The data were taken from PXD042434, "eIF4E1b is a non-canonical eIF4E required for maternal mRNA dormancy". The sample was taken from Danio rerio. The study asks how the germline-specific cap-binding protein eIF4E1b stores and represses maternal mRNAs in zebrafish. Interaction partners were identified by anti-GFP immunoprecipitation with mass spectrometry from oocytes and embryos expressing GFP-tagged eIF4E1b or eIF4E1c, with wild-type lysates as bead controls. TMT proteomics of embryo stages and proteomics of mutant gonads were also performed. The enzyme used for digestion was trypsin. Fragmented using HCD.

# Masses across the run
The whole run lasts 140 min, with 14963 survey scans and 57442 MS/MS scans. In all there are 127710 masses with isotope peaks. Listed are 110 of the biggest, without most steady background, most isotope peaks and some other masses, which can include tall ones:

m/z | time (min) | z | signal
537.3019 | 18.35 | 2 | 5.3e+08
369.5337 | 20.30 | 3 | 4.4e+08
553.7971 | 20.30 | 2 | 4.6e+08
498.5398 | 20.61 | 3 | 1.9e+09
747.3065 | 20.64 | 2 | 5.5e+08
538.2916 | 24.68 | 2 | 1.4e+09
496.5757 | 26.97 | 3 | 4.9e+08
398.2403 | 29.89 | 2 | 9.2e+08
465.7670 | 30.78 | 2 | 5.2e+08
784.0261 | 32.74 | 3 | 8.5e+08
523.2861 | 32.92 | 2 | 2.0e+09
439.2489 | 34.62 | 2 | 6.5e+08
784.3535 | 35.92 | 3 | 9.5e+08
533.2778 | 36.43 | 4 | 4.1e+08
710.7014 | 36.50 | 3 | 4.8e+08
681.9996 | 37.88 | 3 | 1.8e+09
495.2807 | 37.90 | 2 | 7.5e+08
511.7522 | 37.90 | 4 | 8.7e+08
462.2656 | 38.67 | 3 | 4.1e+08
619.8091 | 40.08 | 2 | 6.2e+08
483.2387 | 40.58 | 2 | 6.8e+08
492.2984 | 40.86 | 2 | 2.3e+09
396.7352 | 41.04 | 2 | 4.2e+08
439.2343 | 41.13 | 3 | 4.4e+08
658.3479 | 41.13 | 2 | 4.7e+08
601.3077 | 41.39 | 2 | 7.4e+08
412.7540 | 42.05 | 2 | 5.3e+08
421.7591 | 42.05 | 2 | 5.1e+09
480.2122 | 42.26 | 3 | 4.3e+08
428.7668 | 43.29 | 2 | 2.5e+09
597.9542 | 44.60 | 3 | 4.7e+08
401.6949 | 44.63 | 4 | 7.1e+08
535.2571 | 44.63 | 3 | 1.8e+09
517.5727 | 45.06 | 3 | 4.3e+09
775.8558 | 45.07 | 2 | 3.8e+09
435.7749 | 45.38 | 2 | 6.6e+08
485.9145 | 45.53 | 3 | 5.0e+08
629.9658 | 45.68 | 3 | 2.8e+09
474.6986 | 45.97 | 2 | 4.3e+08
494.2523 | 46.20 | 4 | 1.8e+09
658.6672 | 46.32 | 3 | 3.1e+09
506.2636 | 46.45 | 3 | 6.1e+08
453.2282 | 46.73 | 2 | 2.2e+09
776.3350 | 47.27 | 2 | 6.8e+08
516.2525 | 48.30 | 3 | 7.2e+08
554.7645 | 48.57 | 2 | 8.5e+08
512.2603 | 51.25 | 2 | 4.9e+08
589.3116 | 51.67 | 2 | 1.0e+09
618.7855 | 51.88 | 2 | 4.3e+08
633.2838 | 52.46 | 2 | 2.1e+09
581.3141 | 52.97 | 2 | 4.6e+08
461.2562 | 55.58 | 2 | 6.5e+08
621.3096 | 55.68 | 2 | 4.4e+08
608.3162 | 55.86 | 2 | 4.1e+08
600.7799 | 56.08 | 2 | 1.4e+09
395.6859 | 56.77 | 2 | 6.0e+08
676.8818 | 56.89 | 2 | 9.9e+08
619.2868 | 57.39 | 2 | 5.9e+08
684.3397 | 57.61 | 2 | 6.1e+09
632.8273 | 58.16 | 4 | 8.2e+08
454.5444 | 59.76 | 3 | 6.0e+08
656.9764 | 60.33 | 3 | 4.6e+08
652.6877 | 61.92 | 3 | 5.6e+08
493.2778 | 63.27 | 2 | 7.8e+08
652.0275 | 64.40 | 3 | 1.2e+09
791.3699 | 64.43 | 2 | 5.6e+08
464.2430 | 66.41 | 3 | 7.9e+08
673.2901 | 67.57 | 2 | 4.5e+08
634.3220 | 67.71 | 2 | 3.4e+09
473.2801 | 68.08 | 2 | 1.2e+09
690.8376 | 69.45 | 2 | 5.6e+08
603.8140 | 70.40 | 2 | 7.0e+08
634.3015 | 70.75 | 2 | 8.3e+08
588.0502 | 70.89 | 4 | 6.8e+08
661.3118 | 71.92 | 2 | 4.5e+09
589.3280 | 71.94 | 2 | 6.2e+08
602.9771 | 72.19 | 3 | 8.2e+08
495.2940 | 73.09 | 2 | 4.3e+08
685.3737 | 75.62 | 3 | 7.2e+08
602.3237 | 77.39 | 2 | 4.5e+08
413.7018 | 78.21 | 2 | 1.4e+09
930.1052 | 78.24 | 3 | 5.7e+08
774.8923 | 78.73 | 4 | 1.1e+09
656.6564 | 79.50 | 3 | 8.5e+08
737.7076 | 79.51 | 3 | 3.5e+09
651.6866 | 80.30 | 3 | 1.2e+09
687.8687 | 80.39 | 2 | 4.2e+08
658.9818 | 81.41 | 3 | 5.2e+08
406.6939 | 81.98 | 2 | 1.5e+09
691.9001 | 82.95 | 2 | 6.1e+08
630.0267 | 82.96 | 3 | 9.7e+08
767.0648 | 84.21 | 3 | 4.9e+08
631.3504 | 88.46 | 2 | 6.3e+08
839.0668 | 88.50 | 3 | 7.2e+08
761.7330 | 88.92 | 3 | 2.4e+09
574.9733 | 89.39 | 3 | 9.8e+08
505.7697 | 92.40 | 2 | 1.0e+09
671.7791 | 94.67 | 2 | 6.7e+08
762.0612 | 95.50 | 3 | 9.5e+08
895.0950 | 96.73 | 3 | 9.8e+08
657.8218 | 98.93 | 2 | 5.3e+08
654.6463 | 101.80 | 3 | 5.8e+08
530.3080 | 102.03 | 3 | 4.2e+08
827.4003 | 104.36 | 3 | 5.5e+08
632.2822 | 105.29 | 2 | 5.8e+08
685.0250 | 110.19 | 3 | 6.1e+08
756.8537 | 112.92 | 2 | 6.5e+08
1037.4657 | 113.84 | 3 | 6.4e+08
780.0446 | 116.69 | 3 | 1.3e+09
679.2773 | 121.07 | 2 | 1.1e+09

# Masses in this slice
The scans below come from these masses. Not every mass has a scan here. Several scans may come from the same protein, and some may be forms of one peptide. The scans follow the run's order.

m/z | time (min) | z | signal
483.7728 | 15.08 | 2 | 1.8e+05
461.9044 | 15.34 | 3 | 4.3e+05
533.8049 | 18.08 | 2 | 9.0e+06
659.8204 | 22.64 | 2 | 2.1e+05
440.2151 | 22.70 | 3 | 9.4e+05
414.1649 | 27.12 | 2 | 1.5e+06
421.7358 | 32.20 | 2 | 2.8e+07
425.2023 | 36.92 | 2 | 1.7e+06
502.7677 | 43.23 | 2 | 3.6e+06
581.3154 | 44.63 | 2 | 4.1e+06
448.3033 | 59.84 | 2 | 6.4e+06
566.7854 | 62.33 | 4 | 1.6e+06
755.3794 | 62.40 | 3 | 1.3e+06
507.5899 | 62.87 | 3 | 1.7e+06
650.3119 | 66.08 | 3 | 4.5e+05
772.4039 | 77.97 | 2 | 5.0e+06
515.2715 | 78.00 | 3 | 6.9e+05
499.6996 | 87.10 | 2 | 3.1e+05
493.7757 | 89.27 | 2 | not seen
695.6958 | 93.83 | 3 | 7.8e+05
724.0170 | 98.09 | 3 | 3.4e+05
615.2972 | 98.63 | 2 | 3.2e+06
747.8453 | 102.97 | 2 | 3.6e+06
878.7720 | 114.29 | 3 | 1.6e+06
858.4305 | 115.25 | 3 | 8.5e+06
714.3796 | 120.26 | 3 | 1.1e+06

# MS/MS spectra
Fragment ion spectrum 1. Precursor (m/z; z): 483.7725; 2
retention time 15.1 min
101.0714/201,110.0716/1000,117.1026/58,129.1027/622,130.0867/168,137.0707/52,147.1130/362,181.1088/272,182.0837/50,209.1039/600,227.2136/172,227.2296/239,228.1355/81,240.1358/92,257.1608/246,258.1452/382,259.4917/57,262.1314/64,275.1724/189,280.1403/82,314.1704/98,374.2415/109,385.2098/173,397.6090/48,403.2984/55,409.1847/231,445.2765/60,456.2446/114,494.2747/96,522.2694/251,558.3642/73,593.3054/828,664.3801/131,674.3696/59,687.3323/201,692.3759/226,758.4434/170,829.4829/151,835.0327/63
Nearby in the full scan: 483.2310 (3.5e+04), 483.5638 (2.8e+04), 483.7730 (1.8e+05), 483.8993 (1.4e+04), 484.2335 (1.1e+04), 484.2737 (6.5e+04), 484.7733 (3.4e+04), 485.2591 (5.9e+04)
Likeliest peptide: HAAELAVQK [secure]
Source protein: Cyclin T2a (ccnt2a, A0A2R8QAB1)
Fragment annotation: y1 (147.1130), y2 (275.1724), y3 (374.2415), y4 (445.2765), y5 (558.3642), y7 (758.4434), y8 (829.4829), b2 (209.1039), b3 (280.1403), b4 (409.1847), b5 (522.2694), b6 (593.3054), b7 (692.3759), y1-18 (129.1027), y1-17 (130.0867), y2-18 (257.1608), y2-17 (258.1452), b3-18 (262.1314), b7-18 (674.3696), a2 (181.1088), a5 (494.2747), a7 (664.3801), int VQ (228.1355), int AEL (314.1704), int AAEL (385.2098), immonium Q (101.0714), immonium H (110.0716)

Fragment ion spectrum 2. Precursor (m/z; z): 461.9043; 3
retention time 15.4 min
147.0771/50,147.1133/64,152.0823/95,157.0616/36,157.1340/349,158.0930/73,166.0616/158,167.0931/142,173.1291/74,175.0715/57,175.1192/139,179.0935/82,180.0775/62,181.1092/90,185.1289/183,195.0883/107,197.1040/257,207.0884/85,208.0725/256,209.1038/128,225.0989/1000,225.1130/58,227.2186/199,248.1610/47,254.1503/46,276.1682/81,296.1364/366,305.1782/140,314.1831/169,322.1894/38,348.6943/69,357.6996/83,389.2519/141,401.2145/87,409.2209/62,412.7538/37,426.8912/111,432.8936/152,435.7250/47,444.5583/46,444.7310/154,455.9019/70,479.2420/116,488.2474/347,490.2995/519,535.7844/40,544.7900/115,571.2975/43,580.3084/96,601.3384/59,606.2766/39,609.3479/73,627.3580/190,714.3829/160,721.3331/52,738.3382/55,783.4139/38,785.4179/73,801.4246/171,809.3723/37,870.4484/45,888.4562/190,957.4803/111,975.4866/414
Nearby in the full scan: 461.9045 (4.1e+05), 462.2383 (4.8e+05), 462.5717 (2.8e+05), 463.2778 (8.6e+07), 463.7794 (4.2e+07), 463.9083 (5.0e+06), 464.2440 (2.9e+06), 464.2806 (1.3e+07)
Likeliest peptide: SHALSSSSHTLTR [secure]
Source protein: [histone H3]-dimethyl-L-lysine(36) demethylase (kdm2ab, A0A8M1PZC6)
Fragment annotation: y1 (175.1192), y2 (276.1682), y3 (389.2519), y4 (490.2995), y5 (627.3580), y5^2+ (314.1831), y6^2+ (357.6996), y7 (801.4246), y7^2+ (401.2145), y8 (888.4562), y8^2+ (444.7310), y9 (975.4866), y9^2+ (488.2474), y10^2+ (544.7900), y11^2+ (580.3084), y12^3+ (432.8936), b2 (225.0989), b3 (296.1364), b4 (409.2209), y1-17 (158.0930), y5-18 (609.3479), y5-18^2+ (305.1782), y6-18^2+ (348.6943), y7-18 (783.4139), y8-18 (870.4484), y8-18^2+ (435.7250), y9-18 (957.4803), y9-18^2+ (479.2420), y10-18^2+ (535.7844), y11-18^2+ (571.2975), b2-18 (207.0884), a2 (197.1040), precursor-18^3+ (455.9019), int SS-28 (147.0771), int SS-18 (157.0616), int AL-28 (157.1340), int SS (175.0715), int HA-28 (181.1092), int AL (185.1289), int HA (209.1038), int HAL (322.1894)

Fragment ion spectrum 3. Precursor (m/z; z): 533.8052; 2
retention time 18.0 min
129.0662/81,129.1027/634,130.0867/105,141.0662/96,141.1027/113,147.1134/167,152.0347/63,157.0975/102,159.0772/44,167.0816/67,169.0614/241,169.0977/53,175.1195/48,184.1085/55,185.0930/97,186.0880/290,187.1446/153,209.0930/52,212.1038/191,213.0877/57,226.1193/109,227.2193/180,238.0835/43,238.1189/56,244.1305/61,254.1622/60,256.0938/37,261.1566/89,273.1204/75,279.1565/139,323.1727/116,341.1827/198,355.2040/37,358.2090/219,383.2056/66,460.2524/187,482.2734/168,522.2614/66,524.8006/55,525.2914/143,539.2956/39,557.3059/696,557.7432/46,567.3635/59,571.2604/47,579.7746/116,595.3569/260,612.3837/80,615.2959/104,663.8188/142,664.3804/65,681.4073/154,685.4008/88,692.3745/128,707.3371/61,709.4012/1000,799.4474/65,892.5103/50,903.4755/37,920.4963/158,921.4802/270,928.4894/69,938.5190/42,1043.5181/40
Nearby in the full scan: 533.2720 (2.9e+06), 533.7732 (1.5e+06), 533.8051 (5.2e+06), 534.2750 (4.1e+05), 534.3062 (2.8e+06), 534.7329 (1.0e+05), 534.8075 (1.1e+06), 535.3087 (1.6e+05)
Likeliest peptide: RPEVLNPNK [secure]
Source protein: Cytochrome b-c1 complex subunit Rieske, mitochondrial (uqcrfs1, A7MCR1)
Fragment annotation: y1 (147.1134), y2 (261.1566), y3 (358.2090), b2 (254.1622), b3 (383.2056), b4 (482.2734), b5 (595.3569), b6 (709.4012), b6^2+ (355.2040), b8 (920.4963), y1-18 (129.1027), y1-17 (130.0867), y2-17 (244.1305), y3-17 (341.1827), b6-17 (692.3745), b8-17 (903.4755), a5 (567.3635), a6 (681.4073), precursor-18^2+ (524.8006), precursor-17^2+ (525.2914)

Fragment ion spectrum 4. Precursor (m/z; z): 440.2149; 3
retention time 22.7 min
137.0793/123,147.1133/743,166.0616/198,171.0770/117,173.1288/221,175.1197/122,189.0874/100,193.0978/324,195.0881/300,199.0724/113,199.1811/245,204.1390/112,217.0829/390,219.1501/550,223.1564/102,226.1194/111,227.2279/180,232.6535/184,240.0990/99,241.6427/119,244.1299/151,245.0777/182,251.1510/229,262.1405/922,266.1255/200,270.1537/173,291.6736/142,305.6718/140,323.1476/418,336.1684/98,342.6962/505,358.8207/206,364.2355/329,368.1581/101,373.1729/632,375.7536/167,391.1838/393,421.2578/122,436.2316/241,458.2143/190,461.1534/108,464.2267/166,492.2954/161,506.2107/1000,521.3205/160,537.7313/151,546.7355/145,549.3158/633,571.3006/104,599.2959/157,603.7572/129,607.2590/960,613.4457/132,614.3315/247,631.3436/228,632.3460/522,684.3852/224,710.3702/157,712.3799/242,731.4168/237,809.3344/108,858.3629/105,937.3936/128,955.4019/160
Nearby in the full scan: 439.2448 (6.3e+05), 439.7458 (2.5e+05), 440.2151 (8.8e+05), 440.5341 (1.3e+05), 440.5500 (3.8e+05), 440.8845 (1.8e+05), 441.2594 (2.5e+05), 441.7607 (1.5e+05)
Likeliest peptide: IIHGAGYTDEDK [secure]
Source protein: Guanine nucleotide-binding protein subunit alpha-11b isoform X1 (gna11b, A0AC58GRK9)
Fragment annotation: y1 (147.1133), y2 (262.1405), y3 (391.1838), y4 (506.2107), y5 (607.2590), y9 (955.4019), y10^2+ (546.7355), b3 (364.2355), b4 (421.2578), b5 (492.2954), b6 (549.3158), b7 (712.3799), y2-18 (244.1299), y3-18 (373.1729), y7-18 (809.3344), y9-18 (937.3936), y10-18^2+ (537.7313), a2 (199.1811), a6 (521.3205), a7 (684.3852), int TD-28 (189.0874), int HG (195.0881), int TD-18 (199.0724), int TD (217.0829), int IH-28 (223.1564), int DE (245.0777), int IH (251.1510), int HGA (266.1255), int HGAG (323.1476), int TDED (461.1534)

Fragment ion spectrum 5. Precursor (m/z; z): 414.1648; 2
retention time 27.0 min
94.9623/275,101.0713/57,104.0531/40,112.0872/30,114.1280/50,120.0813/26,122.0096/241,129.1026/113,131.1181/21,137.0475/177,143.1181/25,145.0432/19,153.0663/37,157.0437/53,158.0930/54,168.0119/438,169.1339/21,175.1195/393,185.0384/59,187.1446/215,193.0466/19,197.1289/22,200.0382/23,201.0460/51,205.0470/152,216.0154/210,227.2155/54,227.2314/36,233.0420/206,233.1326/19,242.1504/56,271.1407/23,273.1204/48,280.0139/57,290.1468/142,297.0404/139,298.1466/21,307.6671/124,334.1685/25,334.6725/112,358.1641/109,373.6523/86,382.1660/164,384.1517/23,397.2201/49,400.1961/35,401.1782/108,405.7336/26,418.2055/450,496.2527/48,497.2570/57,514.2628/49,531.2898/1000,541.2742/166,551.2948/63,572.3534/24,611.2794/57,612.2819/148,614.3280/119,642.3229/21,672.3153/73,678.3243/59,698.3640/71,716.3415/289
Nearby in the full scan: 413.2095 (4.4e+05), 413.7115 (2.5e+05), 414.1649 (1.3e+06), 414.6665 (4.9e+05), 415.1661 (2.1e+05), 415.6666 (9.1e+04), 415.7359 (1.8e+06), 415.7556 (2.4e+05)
Likeliest peptide: unidentified

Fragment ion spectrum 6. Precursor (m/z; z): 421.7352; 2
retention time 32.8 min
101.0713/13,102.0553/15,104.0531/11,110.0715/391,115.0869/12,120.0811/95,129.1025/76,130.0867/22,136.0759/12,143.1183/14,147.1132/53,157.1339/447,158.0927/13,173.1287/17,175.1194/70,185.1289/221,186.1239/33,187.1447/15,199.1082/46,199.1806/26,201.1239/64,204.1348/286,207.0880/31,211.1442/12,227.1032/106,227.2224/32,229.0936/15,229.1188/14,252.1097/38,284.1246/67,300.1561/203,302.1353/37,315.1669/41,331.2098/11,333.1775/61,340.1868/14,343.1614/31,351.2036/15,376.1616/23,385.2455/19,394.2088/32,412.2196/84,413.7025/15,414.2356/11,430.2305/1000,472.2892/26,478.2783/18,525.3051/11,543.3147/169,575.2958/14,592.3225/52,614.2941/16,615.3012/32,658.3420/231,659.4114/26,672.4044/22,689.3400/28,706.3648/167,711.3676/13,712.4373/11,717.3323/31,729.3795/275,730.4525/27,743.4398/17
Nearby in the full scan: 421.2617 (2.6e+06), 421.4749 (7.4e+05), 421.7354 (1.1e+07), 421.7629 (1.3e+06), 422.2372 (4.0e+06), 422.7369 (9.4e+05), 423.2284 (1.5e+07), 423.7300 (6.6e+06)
Likeliest peptide: LADIPEGK [secure]
Source protein: Cytochrome b-c1 complex subunit Rieske, mitochondrial (uqcrfs1, A7MCR1)
Fragment annotation: y1 (147.1132), y2 (204.1348), y3 (333.1775), y4 (430.2305), y5 (543.3147), y6 (658.3420), y7 (729.3795), b2 (185.1289), b3 (300.1561), y1-18 (129.1025), y1-17 (130.0867), y2-18 (186.1239), y3-18 (315.1669), y4-18 (412.2196), y5-18 (525.3051), y7-18 (711.3676), a2 (157.1339), int PE-28 (199.1082), int DI-28 (201.1239), int IP (211.1442), int PE (227.1032), int DI (229.1188), int PEG (284.1246), int IPE (340.1868), immonium E (102.0553)

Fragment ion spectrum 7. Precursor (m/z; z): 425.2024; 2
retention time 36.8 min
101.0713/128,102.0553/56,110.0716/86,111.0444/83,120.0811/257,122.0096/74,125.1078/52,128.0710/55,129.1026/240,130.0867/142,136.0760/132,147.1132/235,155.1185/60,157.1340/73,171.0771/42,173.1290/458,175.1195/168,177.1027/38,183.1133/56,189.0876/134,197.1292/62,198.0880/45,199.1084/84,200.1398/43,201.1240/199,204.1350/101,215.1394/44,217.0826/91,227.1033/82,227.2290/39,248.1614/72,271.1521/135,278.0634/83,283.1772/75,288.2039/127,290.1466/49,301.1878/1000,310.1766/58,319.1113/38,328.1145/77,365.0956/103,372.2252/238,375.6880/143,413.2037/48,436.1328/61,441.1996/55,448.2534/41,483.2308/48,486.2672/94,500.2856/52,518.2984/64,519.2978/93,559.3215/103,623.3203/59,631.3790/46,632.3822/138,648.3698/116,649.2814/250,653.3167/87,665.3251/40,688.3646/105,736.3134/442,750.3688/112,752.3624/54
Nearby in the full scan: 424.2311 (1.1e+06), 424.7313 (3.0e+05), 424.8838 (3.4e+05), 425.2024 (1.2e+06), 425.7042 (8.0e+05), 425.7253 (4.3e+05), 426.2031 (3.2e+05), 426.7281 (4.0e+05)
Likeliest peptide: unassigned

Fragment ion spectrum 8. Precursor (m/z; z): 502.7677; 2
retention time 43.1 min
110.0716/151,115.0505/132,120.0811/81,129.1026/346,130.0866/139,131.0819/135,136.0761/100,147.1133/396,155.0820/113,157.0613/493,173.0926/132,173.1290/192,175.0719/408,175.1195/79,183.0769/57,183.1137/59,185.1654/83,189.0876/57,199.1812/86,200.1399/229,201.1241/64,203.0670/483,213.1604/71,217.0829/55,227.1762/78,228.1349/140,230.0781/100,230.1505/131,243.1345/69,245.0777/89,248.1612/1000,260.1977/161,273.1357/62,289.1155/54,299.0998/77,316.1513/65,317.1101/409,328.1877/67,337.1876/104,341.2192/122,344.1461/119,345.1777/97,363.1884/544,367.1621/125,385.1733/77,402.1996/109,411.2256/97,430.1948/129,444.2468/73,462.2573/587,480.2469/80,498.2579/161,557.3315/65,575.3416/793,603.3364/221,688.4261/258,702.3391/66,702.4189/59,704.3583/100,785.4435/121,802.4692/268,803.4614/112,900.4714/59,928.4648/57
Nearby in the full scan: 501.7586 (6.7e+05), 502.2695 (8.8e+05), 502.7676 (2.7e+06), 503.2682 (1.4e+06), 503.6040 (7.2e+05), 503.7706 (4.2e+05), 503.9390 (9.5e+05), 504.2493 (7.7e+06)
Likeliest peptide: SDNLLVDTK [secure]
Source protein: Cytochrome b-c1 complex subunit Rieske, mitochondrial (uqcrfs1, A7MCR1)
Fragment annotation: y1 (147.1133), y2 (248.1612), y3 (363.1884), y4 (462.2573), y5 (575.3416), y6 (688.4261), y7 (802.4692), b2 (203.0670), b3 (317.1101), b4 (430.1948), y1-18 (129.1026), y1-17 (130.0866), y2-18 (230.1505), y3-18 (345.1777), y4-18 (444.2468), y5-18 (557.3315), y7-17 (785.4435), y8-17 (900.4714), b3-18 (299.0998), a2 (175.0719), a3 (289.1155), a4 (402.1996), int LV-28 (185.1654), int DT-28 (189.0876), int LL-28 (199.1812), int NL-28 (200.1399), int LV (213.1604), int DT (217.0829), int LL (227.1762), int NL (228.1349), int DN (230.0781), int VDT (316.1513), int LVD (328.1877), int NLL (341.2192)

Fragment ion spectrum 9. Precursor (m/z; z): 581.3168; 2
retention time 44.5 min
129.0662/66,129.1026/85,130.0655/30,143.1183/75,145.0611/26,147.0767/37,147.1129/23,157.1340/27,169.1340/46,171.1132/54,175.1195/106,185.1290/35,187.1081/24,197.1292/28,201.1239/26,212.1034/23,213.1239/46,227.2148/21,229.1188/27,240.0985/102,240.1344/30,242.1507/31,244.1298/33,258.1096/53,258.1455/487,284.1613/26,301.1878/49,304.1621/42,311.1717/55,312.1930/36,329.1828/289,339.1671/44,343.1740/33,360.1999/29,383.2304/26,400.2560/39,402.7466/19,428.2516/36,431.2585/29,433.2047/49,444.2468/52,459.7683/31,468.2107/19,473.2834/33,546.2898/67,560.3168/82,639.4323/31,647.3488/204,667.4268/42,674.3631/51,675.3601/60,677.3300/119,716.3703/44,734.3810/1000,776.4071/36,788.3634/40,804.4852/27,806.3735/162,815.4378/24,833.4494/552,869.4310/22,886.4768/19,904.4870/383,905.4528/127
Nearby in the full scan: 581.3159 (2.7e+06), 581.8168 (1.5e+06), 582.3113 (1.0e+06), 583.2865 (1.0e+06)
Likeliest peptide: SGLAVSSSLNAR [secure]
Source protein: Cytochrome b-c1 complex subunit Rieske, mitochondrial (uqcrfs1, A7MCR1)
Fragment annotation: y1 (175.1195), y3 (360.1999), y4 (473.2834), y5 (560.3168), y6 (647.3488), y7 (734.3810), y8 (833.4494), y9 (904.4870), b2 (145.0611), b3 (258.1455), b4 (329.1828), b5 (428.2516), y3-17 (343.1740), y7-18 (716.3703), y8-18 (815.4378), y9-18 (886.4768), b3-18 (240.1344), b4-18 (311.1717), a4 (301.1878), a5 (400.2560), int GL-28 (143.1183), int LA-28 (157.1340), int GL (171.1132), int LA (185.1290), int VS (187.1081), int SL (201.1239), int GLA (242.1507)

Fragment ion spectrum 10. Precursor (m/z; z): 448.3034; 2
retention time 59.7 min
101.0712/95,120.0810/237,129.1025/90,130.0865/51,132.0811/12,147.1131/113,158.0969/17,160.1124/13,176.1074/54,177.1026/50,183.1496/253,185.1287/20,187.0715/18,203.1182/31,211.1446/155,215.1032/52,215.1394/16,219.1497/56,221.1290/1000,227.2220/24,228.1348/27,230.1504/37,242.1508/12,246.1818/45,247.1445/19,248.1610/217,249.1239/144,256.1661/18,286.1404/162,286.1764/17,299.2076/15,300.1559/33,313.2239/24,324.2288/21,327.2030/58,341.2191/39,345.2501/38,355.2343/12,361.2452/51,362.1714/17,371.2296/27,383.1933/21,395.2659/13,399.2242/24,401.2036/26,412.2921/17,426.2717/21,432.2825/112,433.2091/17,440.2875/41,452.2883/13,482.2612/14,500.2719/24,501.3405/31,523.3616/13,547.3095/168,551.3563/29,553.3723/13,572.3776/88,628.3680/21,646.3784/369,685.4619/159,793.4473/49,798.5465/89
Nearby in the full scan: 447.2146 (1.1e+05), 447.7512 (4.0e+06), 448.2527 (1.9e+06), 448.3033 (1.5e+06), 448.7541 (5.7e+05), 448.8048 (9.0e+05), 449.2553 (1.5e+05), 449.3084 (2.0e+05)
Likeliest peptide: PLIAGVVVK [secure]
Source protein: Cytochrome b-c1 complex subunit Rieske, mitochondrial (uqcrfs1, A7MCR1)
Fragment annotation: y1 (147.1131), y2 (246.1818), y3 (345.2501), y5 (501.3405), y6 (572.3776), y7 (685.4619), y8 (798.5465), b2 (211.1446), b3 (324.2288), b4 (395.2659), b5 (452.2883), b6 (551.3563), y1-18 (129.1025), y1-17 (130.0865), a2 (183.1496), a6 (523.3616), int AGV (228.1348), int IAG (242.1508), int GVV (256.1661), int AGVV (327.2030), int IAGV (341.2191), int LIAG (355.2343)

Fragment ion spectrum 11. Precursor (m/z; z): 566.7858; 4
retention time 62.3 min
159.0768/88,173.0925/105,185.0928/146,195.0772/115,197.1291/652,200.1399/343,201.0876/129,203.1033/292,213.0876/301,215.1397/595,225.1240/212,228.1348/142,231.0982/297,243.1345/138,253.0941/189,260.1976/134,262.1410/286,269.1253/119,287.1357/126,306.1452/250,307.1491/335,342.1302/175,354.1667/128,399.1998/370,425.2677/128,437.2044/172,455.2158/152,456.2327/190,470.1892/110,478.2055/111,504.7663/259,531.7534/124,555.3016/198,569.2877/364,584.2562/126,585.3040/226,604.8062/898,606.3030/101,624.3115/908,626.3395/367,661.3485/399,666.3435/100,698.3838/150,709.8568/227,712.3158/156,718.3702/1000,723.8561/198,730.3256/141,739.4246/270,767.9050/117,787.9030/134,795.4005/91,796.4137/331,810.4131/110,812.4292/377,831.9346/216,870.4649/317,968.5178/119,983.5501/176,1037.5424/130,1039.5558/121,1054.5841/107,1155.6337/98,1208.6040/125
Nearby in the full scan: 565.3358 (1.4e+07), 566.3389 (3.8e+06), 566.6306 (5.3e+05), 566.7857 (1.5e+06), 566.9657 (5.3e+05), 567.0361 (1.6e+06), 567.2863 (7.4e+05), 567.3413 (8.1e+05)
Likeliest peptide: EIETEAGVNLAELRDPQHDK [secure]
Source protein: Cytochrome b-c1 complex subunit Rieske, mitochondrial (uqcrfs1, A7MCR1)
Fragment annotation: y2 (262.1410), y3 (399.1998), y5 (624.3115), y8^2+ (504.7663), y9^2+ (569.2877), y10 (1208.6040), y10^2+ (604.8062), y11^2+ (661.3485), y12^2+ (718.3702), y13^2+ (767.9050), y14^2+ (796.4137), y15^2+ (831.9346), b2 (243.1345), b7 (730.3256), y5-18 (606.3030), y12-17^2+ (709.8568), y14-17^2+ (787.9030), b2-18 (225.1240), b3-18 (354.1667), b4-18 (455.2158), b5-18 (584.2562), b7-18 (712.3158), a2 (215.1397), int EA-28 (173.0925), int DP-28 (185.0928), int NL-28 (200.1399), int EA (201.0876), int ET-28 (203.1033), int DP (213.0876), int NL (228.1348), int ET (231.0982), int HD (253.0941), int DPQH (478.2055)

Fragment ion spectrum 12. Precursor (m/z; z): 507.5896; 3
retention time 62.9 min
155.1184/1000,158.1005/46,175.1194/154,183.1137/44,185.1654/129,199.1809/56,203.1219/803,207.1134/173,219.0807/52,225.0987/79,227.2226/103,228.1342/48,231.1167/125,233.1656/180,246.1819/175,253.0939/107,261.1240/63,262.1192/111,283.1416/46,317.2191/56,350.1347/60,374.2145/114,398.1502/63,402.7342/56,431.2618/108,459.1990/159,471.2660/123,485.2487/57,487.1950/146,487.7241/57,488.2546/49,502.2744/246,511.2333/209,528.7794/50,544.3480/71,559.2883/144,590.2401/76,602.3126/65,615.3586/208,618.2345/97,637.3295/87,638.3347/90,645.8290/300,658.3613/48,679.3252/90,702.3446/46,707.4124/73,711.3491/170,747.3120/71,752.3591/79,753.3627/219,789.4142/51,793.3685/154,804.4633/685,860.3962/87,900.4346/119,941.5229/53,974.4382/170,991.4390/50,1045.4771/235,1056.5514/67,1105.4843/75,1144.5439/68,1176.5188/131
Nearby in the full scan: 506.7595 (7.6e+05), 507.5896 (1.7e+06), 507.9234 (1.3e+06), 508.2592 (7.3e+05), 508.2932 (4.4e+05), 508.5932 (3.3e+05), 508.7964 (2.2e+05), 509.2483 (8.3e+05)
Likeliest peptide: VMSFDHPYINAVK [secure]
Source protein: Guanine nucleotide-binding protein subunit alpha-11b isoform X1 (gna11b, A0AC58GRK9)
Fragment annotation: y2 (246.1819), y3 (317.2191), y4 (431.2618), y5 (544.3480), y6 (707.4124), y7 (804.4633), y7^2+ (402.7342), y8 (941.5229), y8^2+ (471.2660), y9 (1056.5514), y9^2+ (528.7794), y10^2+ (602.3126), y11^2+ (645.8290), y12^2+ (711.3491), b2 (231.1167), y12-18^2+ (702.3446), a2 (203.1219), int SFD (350.1347), int SFDH (487.1950), int PYIN (488.2546), int PYINA (559.2883), int PYINAV (658.3613)

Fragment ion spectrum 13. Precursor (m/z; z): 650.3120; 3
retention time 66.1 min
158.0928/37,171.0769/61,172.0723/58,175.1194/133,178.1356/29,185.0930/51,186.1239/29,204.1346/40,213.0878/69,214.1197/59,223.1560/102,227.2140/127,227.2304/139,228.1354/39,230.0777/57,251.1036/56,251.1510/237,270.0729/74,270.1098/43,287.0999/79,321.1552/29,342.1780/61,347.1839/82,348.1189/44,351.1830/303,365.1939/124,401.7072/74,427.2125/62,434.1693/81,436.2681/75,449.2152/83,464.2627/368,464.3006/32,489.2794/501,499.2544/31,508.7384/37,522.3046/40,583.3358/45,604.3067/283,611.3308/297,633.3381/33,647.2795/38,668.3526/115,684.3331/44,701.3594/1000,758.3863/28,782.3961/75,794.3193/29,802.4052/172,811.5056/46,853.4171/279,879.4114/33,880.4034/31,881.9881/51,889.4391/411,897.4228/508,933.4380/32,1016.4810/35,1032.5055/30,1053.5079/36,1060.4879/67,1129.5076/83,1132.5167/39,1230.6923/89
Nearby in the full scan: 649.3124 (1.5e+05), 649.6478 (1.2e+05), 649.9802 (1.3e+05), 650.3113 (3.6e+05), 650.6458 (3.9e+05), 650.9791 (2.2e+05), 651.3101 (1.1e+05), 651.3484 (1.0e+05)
Likeliest peptide: HLNVFGNDYSTPDGTGVR [secure]
Source protein: UDP-glucose 4-epimerase (gale, F1Q5H4)
Fragment annotation: y1 (175.1194), y5 (489.2794), y6 (604.3067), y7 (701.3594), y7^2+ (351.1830), y8 (802.4052), y8^2+ (401.7072), y9 (889.4391), b2 (251.1510), b3 (365.1939), b4 (464.2627), b5 (611.3308), b6 (668.3526), b7 (782.3961), b8 (897.4228), b8^2+ (449.2152), b9 (1060.4879), y1-17 (158.0928), y7-17 (684.3331), y7-18^2+ (342.1780), b3-18 (347.1839), b8-18 (879.4114), b8-17 (880.4034), b10-18 (1129.5076), a2 (223.1560), a4 (436.2681), a5 (583.3358), int GN (172.0723), int PD-28 (185.0930), int NV-28 (186.1239), int PD (213.0878), int NV (214.1197), int LN (228.1354), int ND (230.0777), int YS (251.1036), int PDG (270.1098), int GND (287.0999), int FGND (434.1693)

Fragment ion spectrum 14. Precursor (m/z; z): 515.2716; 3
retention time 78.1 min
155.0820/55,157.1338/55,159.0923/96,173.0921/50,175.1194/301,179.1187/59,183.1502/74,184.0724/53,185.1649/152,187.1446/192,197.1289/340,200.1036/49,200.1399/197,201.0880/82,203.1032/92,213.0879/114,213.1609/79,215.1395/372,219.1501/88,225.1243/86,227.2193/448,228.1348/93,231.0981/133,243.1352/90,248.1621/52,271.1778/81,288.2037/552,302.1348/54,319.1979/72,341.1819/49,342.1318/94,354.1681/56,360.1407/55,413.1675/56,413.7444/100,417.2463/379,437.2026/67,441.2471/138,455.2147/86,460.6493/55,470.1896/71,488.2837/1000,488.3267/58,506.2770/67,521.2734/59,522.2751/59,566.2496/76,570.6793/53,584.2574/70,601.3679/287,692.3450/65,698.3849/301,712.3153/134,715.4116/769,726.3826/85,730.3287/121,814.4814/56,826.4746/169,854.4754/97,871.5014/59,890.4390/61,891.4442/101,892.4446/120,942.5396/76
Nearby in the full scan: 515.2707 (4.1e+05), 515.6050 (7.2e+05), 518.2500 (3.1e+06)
Relative to scan 11, this peptide measures about 720.32 Da lighter. Recurring here: scan 11's b2 and b7. Moved by the same mass: that scan's y10 to 488.2837 (y4 here).
Likeliest peptide: EIETEAGVNLAELR [secure]
Source protein: Cytochrome b-c1 complex subunit Rieske, mitochondrial (uqcrfs1, A7MCR1)
Fragment annotation: y1 (175.1194), y2 (288.2037), y3 (417.2463), y4 (488.2837), y5 (601.3679), y6 (715.4116), y7 (814.4814), y8 (871.5014), y9 (942.5396), b2 (243.1352), b7 (730.3287), y2-17 (271.1778), y6-17 (698.3849), y8-17 (854.4754), b2-18 (225.1243), b3-18 (354.1681), b4-18 (455.2147), b5-18 (584.2574), b7-18 (712.3153), a2 (215.1395), int EA-28 (173.0921), int NL-28 (200.1399), int EA (201.0880), int ET-28 (203.1032), int ET-18 (213.0879), int NL (228.1348), int ET (231.0981), int TEA (302.1348), int ETE-18 (342.1318), int ETE (360.1407)

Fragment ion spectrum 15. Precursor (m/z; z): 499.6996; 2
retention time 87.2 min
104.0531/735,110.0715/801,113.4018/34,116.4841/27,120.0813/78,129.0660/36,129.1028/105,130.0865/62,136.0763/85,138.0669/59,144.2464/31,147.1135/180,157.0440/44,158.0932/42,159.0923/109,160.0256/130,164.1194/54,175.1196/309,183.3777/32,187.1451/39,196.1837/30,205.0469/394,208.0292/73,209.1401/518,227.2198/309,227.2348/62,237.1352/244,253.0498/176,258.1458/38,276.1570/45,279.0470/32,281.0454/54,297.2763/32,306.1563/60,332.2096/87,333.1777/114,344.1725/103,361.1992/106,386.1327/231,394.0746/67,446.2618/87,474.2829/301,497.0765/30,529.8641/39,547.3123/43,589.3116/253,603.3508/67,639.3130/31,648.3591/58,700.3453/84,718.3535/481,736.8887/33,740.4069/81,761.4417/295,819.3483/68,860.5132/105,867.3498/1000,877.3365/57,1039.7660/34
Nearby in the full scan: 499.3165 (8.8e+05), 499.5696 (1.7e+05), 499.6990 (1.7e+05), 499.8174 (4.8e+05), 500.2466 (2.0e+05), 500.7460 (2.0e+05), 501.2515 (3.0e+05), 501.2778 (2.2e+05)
Likeliest peptide: MC[+45.9877]EDLWR [probable]
Source protein: UDP-glucose 4-epimerase (gale, F1Q5H4)
Fragment annotation: y1 (175.1196), y2 (361.1992), y3 (474.2829), y4 (589.3116), y5 (718.3535), y6 (867.3498), b2 (281.0454), y1-17 (158.0932), y2-17 (344.1725), y5-18 (700.3453), a2 (253.0498), int C[+45.9877]E (279.0470), int C[+45.9877]ED (394.0746), immonium M (104.0531), immonium W (159.0923)

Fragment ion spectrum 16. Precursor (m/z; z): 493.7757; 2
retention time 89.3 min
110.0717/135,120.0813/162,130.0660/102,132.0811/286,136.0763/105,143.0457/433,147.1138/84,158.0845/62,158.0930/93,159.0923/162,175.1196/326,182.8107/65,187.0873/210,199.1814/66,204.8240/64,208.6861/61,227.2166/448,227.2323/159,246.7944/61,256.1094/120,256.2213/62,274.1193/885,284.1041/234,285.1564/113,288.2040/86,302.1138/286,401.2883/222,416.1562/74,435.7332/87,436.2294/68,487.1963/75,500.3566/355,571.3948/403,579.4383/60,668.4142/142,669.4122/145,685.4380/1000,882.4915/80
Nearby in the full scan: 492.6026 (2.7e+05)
Likeliest peptide: DWNAVLLR [secure]
Source protein: UDP-glucose 4-epimerase (gale, F1Q5H4)
Fragment annotation: y1 (175.1196), y2 (288.2040), y3 (401.2883), y4 (500.3566), y5 (571.3948), y6 (685.4380), b2 (302.1138), b3 (416.1562), b4 (487.1963), y1-17 (158.0930), y6-17 (668.4142), b2-18 (284.1041), a2 (274.1193), int NAV (285.1564), immonium W (159.0923)

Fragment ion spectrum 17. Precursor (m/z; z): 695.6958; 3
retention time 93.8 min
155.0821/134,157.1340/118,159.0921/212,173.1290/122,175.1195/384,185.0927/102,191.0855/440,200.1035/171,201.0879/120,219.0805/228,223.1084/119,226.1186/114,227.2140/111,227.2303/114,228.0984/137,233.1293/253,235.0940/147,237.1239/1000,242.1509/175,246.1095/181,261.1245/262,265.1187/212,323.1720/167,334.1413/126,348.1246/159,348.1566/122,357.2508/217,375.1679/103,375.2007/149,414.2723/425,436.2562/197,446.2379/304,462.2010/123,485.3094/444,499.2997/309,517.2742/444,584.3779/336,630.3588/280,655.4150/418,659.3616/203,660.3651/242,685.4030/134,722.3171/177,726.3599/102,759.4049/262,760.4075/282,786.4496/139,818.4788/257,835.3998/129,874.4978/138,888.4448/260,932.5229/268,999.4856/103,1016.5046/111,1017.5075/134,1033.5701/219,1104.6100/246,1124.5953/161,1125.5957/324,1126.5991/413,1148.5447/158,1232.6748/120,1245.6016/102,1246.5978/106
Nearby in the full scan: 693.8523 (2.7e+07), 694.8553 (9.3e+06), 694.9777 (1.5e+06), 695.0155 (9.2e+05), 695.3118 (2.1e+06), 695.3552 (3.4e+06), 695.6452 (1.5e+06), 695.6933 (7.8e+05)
Likeliest peptide: SGTFSPYLQATNYAVAGPLK [secure]
Source protein: Cytochrome b-c1 complex subunit Rieske, mitochondrial (uqcrfs1, A7MCR1)
Fragment annotation: y3 (357.2508), y4 (414.2723), y5 (485.3094), y6 (584.3779), y7 (655.4150), y8 (818.4788), y9 (932.5229), y10 (1033.5701), y11 (1104.6100), y12 (1232.6748), b3 (246.1095), b3-18 (228.0984), b4-18 (375.1679), b5-18 (462.2010), b7-18 (722.3171), b8-18 (835.3998), int AGP (226.1186), int AVA (242.1509), int SPY (348.1566)

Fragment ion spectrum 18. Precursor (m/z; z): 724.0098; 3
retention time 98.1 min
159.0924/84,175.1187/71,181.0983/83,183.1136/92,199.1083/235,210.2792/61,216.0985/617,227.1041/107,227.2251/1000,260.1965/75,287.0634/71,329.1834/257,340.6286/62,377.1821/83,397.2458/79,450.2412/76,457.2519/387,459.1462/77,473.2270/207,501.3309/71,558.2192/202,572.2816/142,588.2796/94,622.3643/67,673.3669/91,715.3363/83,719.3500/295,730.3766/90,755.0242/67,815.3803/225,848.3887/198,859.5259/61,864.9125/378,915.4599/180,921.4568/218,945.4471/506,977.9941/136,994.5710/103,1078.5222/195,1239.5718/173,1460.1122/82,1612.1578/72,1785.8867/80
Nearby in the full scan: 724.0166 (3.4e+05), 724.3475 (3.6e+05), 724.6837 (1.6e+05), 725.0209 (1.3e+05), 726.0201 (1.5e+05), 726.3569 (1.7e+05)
Likeliest peptide: ISYSHLVDYFPEFDGPQR [probable]
Source protein: Guanine nucleotide-binding protein subunit alpha-11b isoform X1 (gna11b, A0AC58GRK9)
Fragment annotation: y1 (175.1187), y4 (457.2519), y5 (572.2816), y6 (719.3500), y7 (848.3887), y8 (945.4471), y8^2+ (473.2270), b5 (588.2796), b8 (915.4599), b9 (1078.5222), b2-18 (183.1136)

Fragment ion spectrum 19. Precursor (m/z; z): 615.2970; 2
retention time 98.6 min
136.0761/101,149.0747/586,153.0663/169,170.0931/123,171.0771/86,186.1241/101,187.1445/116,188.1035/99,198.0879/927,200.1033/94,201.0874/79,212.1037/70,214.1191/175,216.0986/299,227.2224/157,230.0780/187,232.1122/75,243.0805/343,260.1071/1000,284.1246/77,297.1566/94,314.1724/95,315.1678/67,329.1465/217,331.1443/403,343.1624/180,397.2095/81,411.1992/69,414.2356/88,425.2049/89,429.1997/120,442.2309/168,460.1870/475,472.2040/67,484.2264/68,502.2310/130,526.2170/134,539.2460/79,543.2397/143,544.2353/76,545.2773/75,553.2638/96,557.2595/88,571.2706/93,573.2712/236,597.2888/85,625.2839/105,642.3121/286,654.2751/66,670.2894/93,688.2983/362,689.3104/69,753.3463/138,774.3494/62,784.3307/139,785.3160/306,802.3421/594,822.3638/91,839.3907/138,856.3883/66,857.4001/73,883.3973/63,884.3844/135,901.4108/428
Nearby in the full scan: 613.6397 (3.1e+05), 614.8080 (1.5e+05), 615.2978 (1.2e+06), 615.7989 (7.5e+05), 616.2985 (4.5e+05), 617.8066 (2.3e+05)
Likeliest peptide: unassigned

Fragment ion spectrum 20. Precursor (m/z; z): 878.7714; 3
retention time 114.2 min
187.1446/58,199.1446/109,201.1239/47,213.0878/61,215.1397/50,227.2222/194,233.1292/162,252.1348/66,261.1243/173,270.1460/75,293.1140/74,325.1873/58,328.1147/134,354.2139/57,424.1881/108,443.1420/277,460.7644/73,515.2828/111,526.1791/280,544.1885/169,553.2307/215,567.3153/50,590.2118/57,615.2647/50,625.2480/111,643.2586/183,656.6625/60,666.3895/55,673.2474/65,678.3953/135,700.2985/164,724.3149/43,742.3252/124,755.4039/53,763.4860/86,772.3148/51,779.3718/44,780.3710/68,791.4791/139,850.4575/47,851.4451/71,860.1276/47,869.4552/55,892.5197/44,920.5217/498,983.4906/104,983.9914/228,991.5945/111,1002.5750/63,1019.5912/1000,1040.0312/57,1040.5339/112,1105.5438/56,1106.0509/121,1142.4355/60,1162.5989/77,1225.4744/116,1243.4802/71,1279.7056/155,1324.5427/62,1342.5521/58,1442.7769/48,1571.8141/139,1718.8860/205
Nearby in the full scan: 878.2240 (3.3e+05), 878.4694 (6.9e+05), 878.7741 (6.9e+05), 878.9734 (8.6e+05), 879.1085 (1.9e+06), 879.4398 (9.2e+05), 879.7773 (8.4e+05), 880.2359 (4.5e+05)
Likeliest peptide: KGPAPLNLEVPYYEFPDDDTVVVG [probable]
Source protein: Cytochrome b-c1 complex subunit Rieske, mitochondrial (uqcrfs1, A7MCR1)
Fragment annotation: b4 (354.2139), b7 (678.3953), b8 (791.4791), b9 (920.5217), b9^2+ (460.7644), b10 (1019.5912), b12 (1279.7056), b13 (1442.7769), b14 (1571.8141), b15 (1718.8860), a8 (763.4860), a10 (991.5945), int PLN (325.1873), int PDD (328.1147), int PYY (424.1881), int PDDD (443.1420), int PDDDT (544.1885), int PYYE (553.2307), int PLNLE (567.3153), int PDDDTV (643.2586), int PYYEF (700.2985)

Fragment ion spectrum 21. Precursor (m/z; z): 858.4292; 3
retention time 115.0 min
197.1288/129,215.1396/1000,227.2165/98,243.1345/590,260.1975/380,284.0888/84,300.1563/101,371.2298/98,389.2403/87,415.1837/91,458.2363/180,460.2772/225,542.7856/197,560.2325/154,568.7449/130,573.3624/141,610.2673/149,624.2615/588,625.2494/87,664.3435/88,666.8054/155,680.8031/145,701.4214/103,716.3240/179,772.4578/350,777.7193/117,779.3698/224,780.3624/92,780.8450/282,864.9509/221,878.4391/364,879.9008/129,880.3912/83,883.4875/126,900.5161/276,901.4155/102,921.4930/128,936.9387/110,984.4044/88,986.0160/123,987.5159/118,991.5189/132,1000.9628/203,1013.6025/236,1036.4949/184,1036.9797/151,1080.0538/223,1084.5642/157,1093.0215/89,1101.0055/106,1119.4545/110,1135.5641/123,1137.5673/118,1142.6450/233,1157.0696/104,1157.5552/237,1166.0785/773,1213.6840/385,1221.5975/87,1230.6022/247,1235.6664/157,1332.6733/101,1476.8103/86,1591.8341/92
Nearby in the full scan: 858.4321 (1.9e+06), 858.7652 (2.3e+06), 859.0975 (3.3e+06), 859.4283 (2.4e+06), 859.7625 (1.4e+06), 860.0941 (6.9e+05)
Likeliest peptide: no peptide assigned

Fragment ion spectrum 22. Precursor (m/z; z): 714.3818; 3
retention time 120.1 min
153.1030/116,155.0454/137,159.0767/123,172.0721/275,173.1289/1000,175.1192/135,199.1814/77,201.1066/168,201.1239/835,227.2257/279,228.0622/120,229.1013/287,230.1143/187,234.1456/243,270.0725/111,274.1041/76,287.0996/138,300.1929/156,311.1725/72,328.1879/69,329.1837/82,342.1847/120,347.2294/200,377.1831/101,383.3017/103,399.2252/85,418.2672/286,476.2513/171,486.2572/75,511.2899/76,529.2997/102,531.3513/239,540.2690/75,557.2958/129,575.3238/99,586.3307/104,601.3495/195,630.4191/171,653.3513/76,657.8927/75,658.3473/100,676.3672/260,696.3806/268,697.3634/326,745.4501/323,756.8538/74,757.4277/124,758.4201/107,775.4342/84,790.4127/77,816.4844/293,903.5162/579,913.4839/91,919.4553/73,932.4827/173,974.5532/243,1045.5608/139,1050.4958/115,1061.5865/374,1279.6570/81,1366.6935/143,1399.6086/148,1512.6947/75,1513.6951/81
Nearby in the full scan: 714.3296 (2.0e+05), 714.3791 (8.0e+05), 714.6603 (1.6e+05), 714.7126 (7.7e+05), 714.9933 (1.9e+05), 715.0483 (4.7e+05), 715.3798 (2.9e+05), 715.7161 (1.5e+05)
Likeliest peptide: TVVTQFVSSMSASADVLALSK [secure]
Source protein: Cytochrome b-c1 complex subunit Rieske, mitochondrial (uqcrfs1, A7MCR1)
Fragment annotation: y2 (234.1456), y3 (347.2294), y4 (418.2672), y5 (531.3513), y6 (630.4191), y7 (745.4501), y8 (816.4844), y9 (903.5162), y10 (974.5532), y11 (1061.5865), y13 (1279.6570), y14 (1366.6935), b2 (201.1239), b3 (300.1929), b5 (529.2997), b6 (676.3672), b7 (775.4342), b5-18 (511.2899), b7-18 (757.4277), b9-17 (932.4827), a2 (173.1289), int SA (159.0767), int TQ (230.1143), int SAD (274.1041), int VTQ-18 (311.1725), int DVL (328.1879), int VTQ (329.1837), int TQF (377.1831), int ADVL (399.2252), int VTQF (476.2513)

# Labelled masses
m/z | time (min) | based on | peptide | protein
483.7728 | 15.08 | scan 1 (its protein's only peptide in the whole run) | HAAELAVQK | ccnt2a (rests on one peptide)
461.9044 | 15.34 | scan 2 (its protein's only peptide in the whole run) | SHALSSSSHTLTR | kdm2ab (rests on one peptide)
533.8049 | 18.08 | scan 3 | RPEVLNPNK | uqcrfs1
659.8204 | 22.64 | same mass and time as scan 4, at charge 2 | IIHGAGYTDEDK | gna11b
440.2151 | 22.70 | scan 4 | IIHGAGYTDEDK | gna11b
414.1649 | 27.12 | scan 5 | unknown | -
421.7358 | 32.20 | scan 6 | LADIPEGK | uqcrfs1
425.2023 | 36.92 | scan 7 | unknown | -
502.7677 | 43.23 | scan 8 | SDNLLVDTK | uqcrfs1
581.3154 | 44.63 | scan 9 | SGLAVSSSLNAR | uqcrfs1
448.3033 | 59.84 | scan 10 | PLIAGVVVK | uqcrfs1
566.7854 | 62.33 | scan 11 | EIETEAGVNLAELRDPQHDK | uqcrfs1
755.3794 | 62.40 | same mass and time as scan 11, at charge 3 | EIETEAGVNLAELRDPQHDK | uqcrfs1
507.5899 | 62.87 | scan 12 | VMSFDHPYINAVK | gna11b
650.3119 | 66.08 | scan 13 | HLNVFGNDYSTPDGTGVR | gale
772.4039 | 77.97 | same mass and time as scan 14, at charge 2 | EIETEAGVNLAELR | uqcrfs1
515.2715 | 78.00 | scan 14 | EIETEAGVNLAELR | uqcrfs1
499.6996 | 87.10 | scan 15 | MC[+45.9877]EDLWR | gale
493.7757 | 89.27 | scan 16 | DWNAVLLR | gale
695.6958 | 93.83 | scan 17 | SGTFSPYLQATNYAVAGPLK | uqcrfs1
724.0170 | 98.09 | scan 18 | ISYSHLVDYFPEFDGPQR | gna11b
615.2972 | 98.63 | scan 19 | unknown | -
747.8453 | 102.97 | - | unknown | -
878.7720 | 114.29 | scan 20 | KGPAPLNLEVPYYEFPDDDTVVVG | uqcrfs1
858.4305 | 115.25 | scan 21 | unknown | -
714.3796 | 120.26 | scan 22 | TVVTQFVSSMSASADVLALSK | uqcrfs1

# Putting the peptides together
- Scans 3, 6, 8, 9, 10, 11, 14, 17, 20 and 22: 10 peptides of Cytochrome b-c1 complex subunit Rieske, mitochondrial (uqcrfs1, A7MCR1). These scans cover residues 8-45, 61-72, 92-100, 130-150, 155-162, 182-201 and 250-273 of its 273 residues.
- Scans 4, 12 and 18: 3 peptides of Guanine nucleotide-binding protein subunit alpha-11b isoform X1 (gna11b, A0AC58GRK9). These scans cover residues 61-72, 121-133 and 283-300 of its 359 residues.
- Scans 13, 15 and 16: 3 peptides of UDP-glucose 4-epimerase (gale, F1Q5H4). These scans cover residues 177-184, 222-239 and 329-335 of its 350 residues.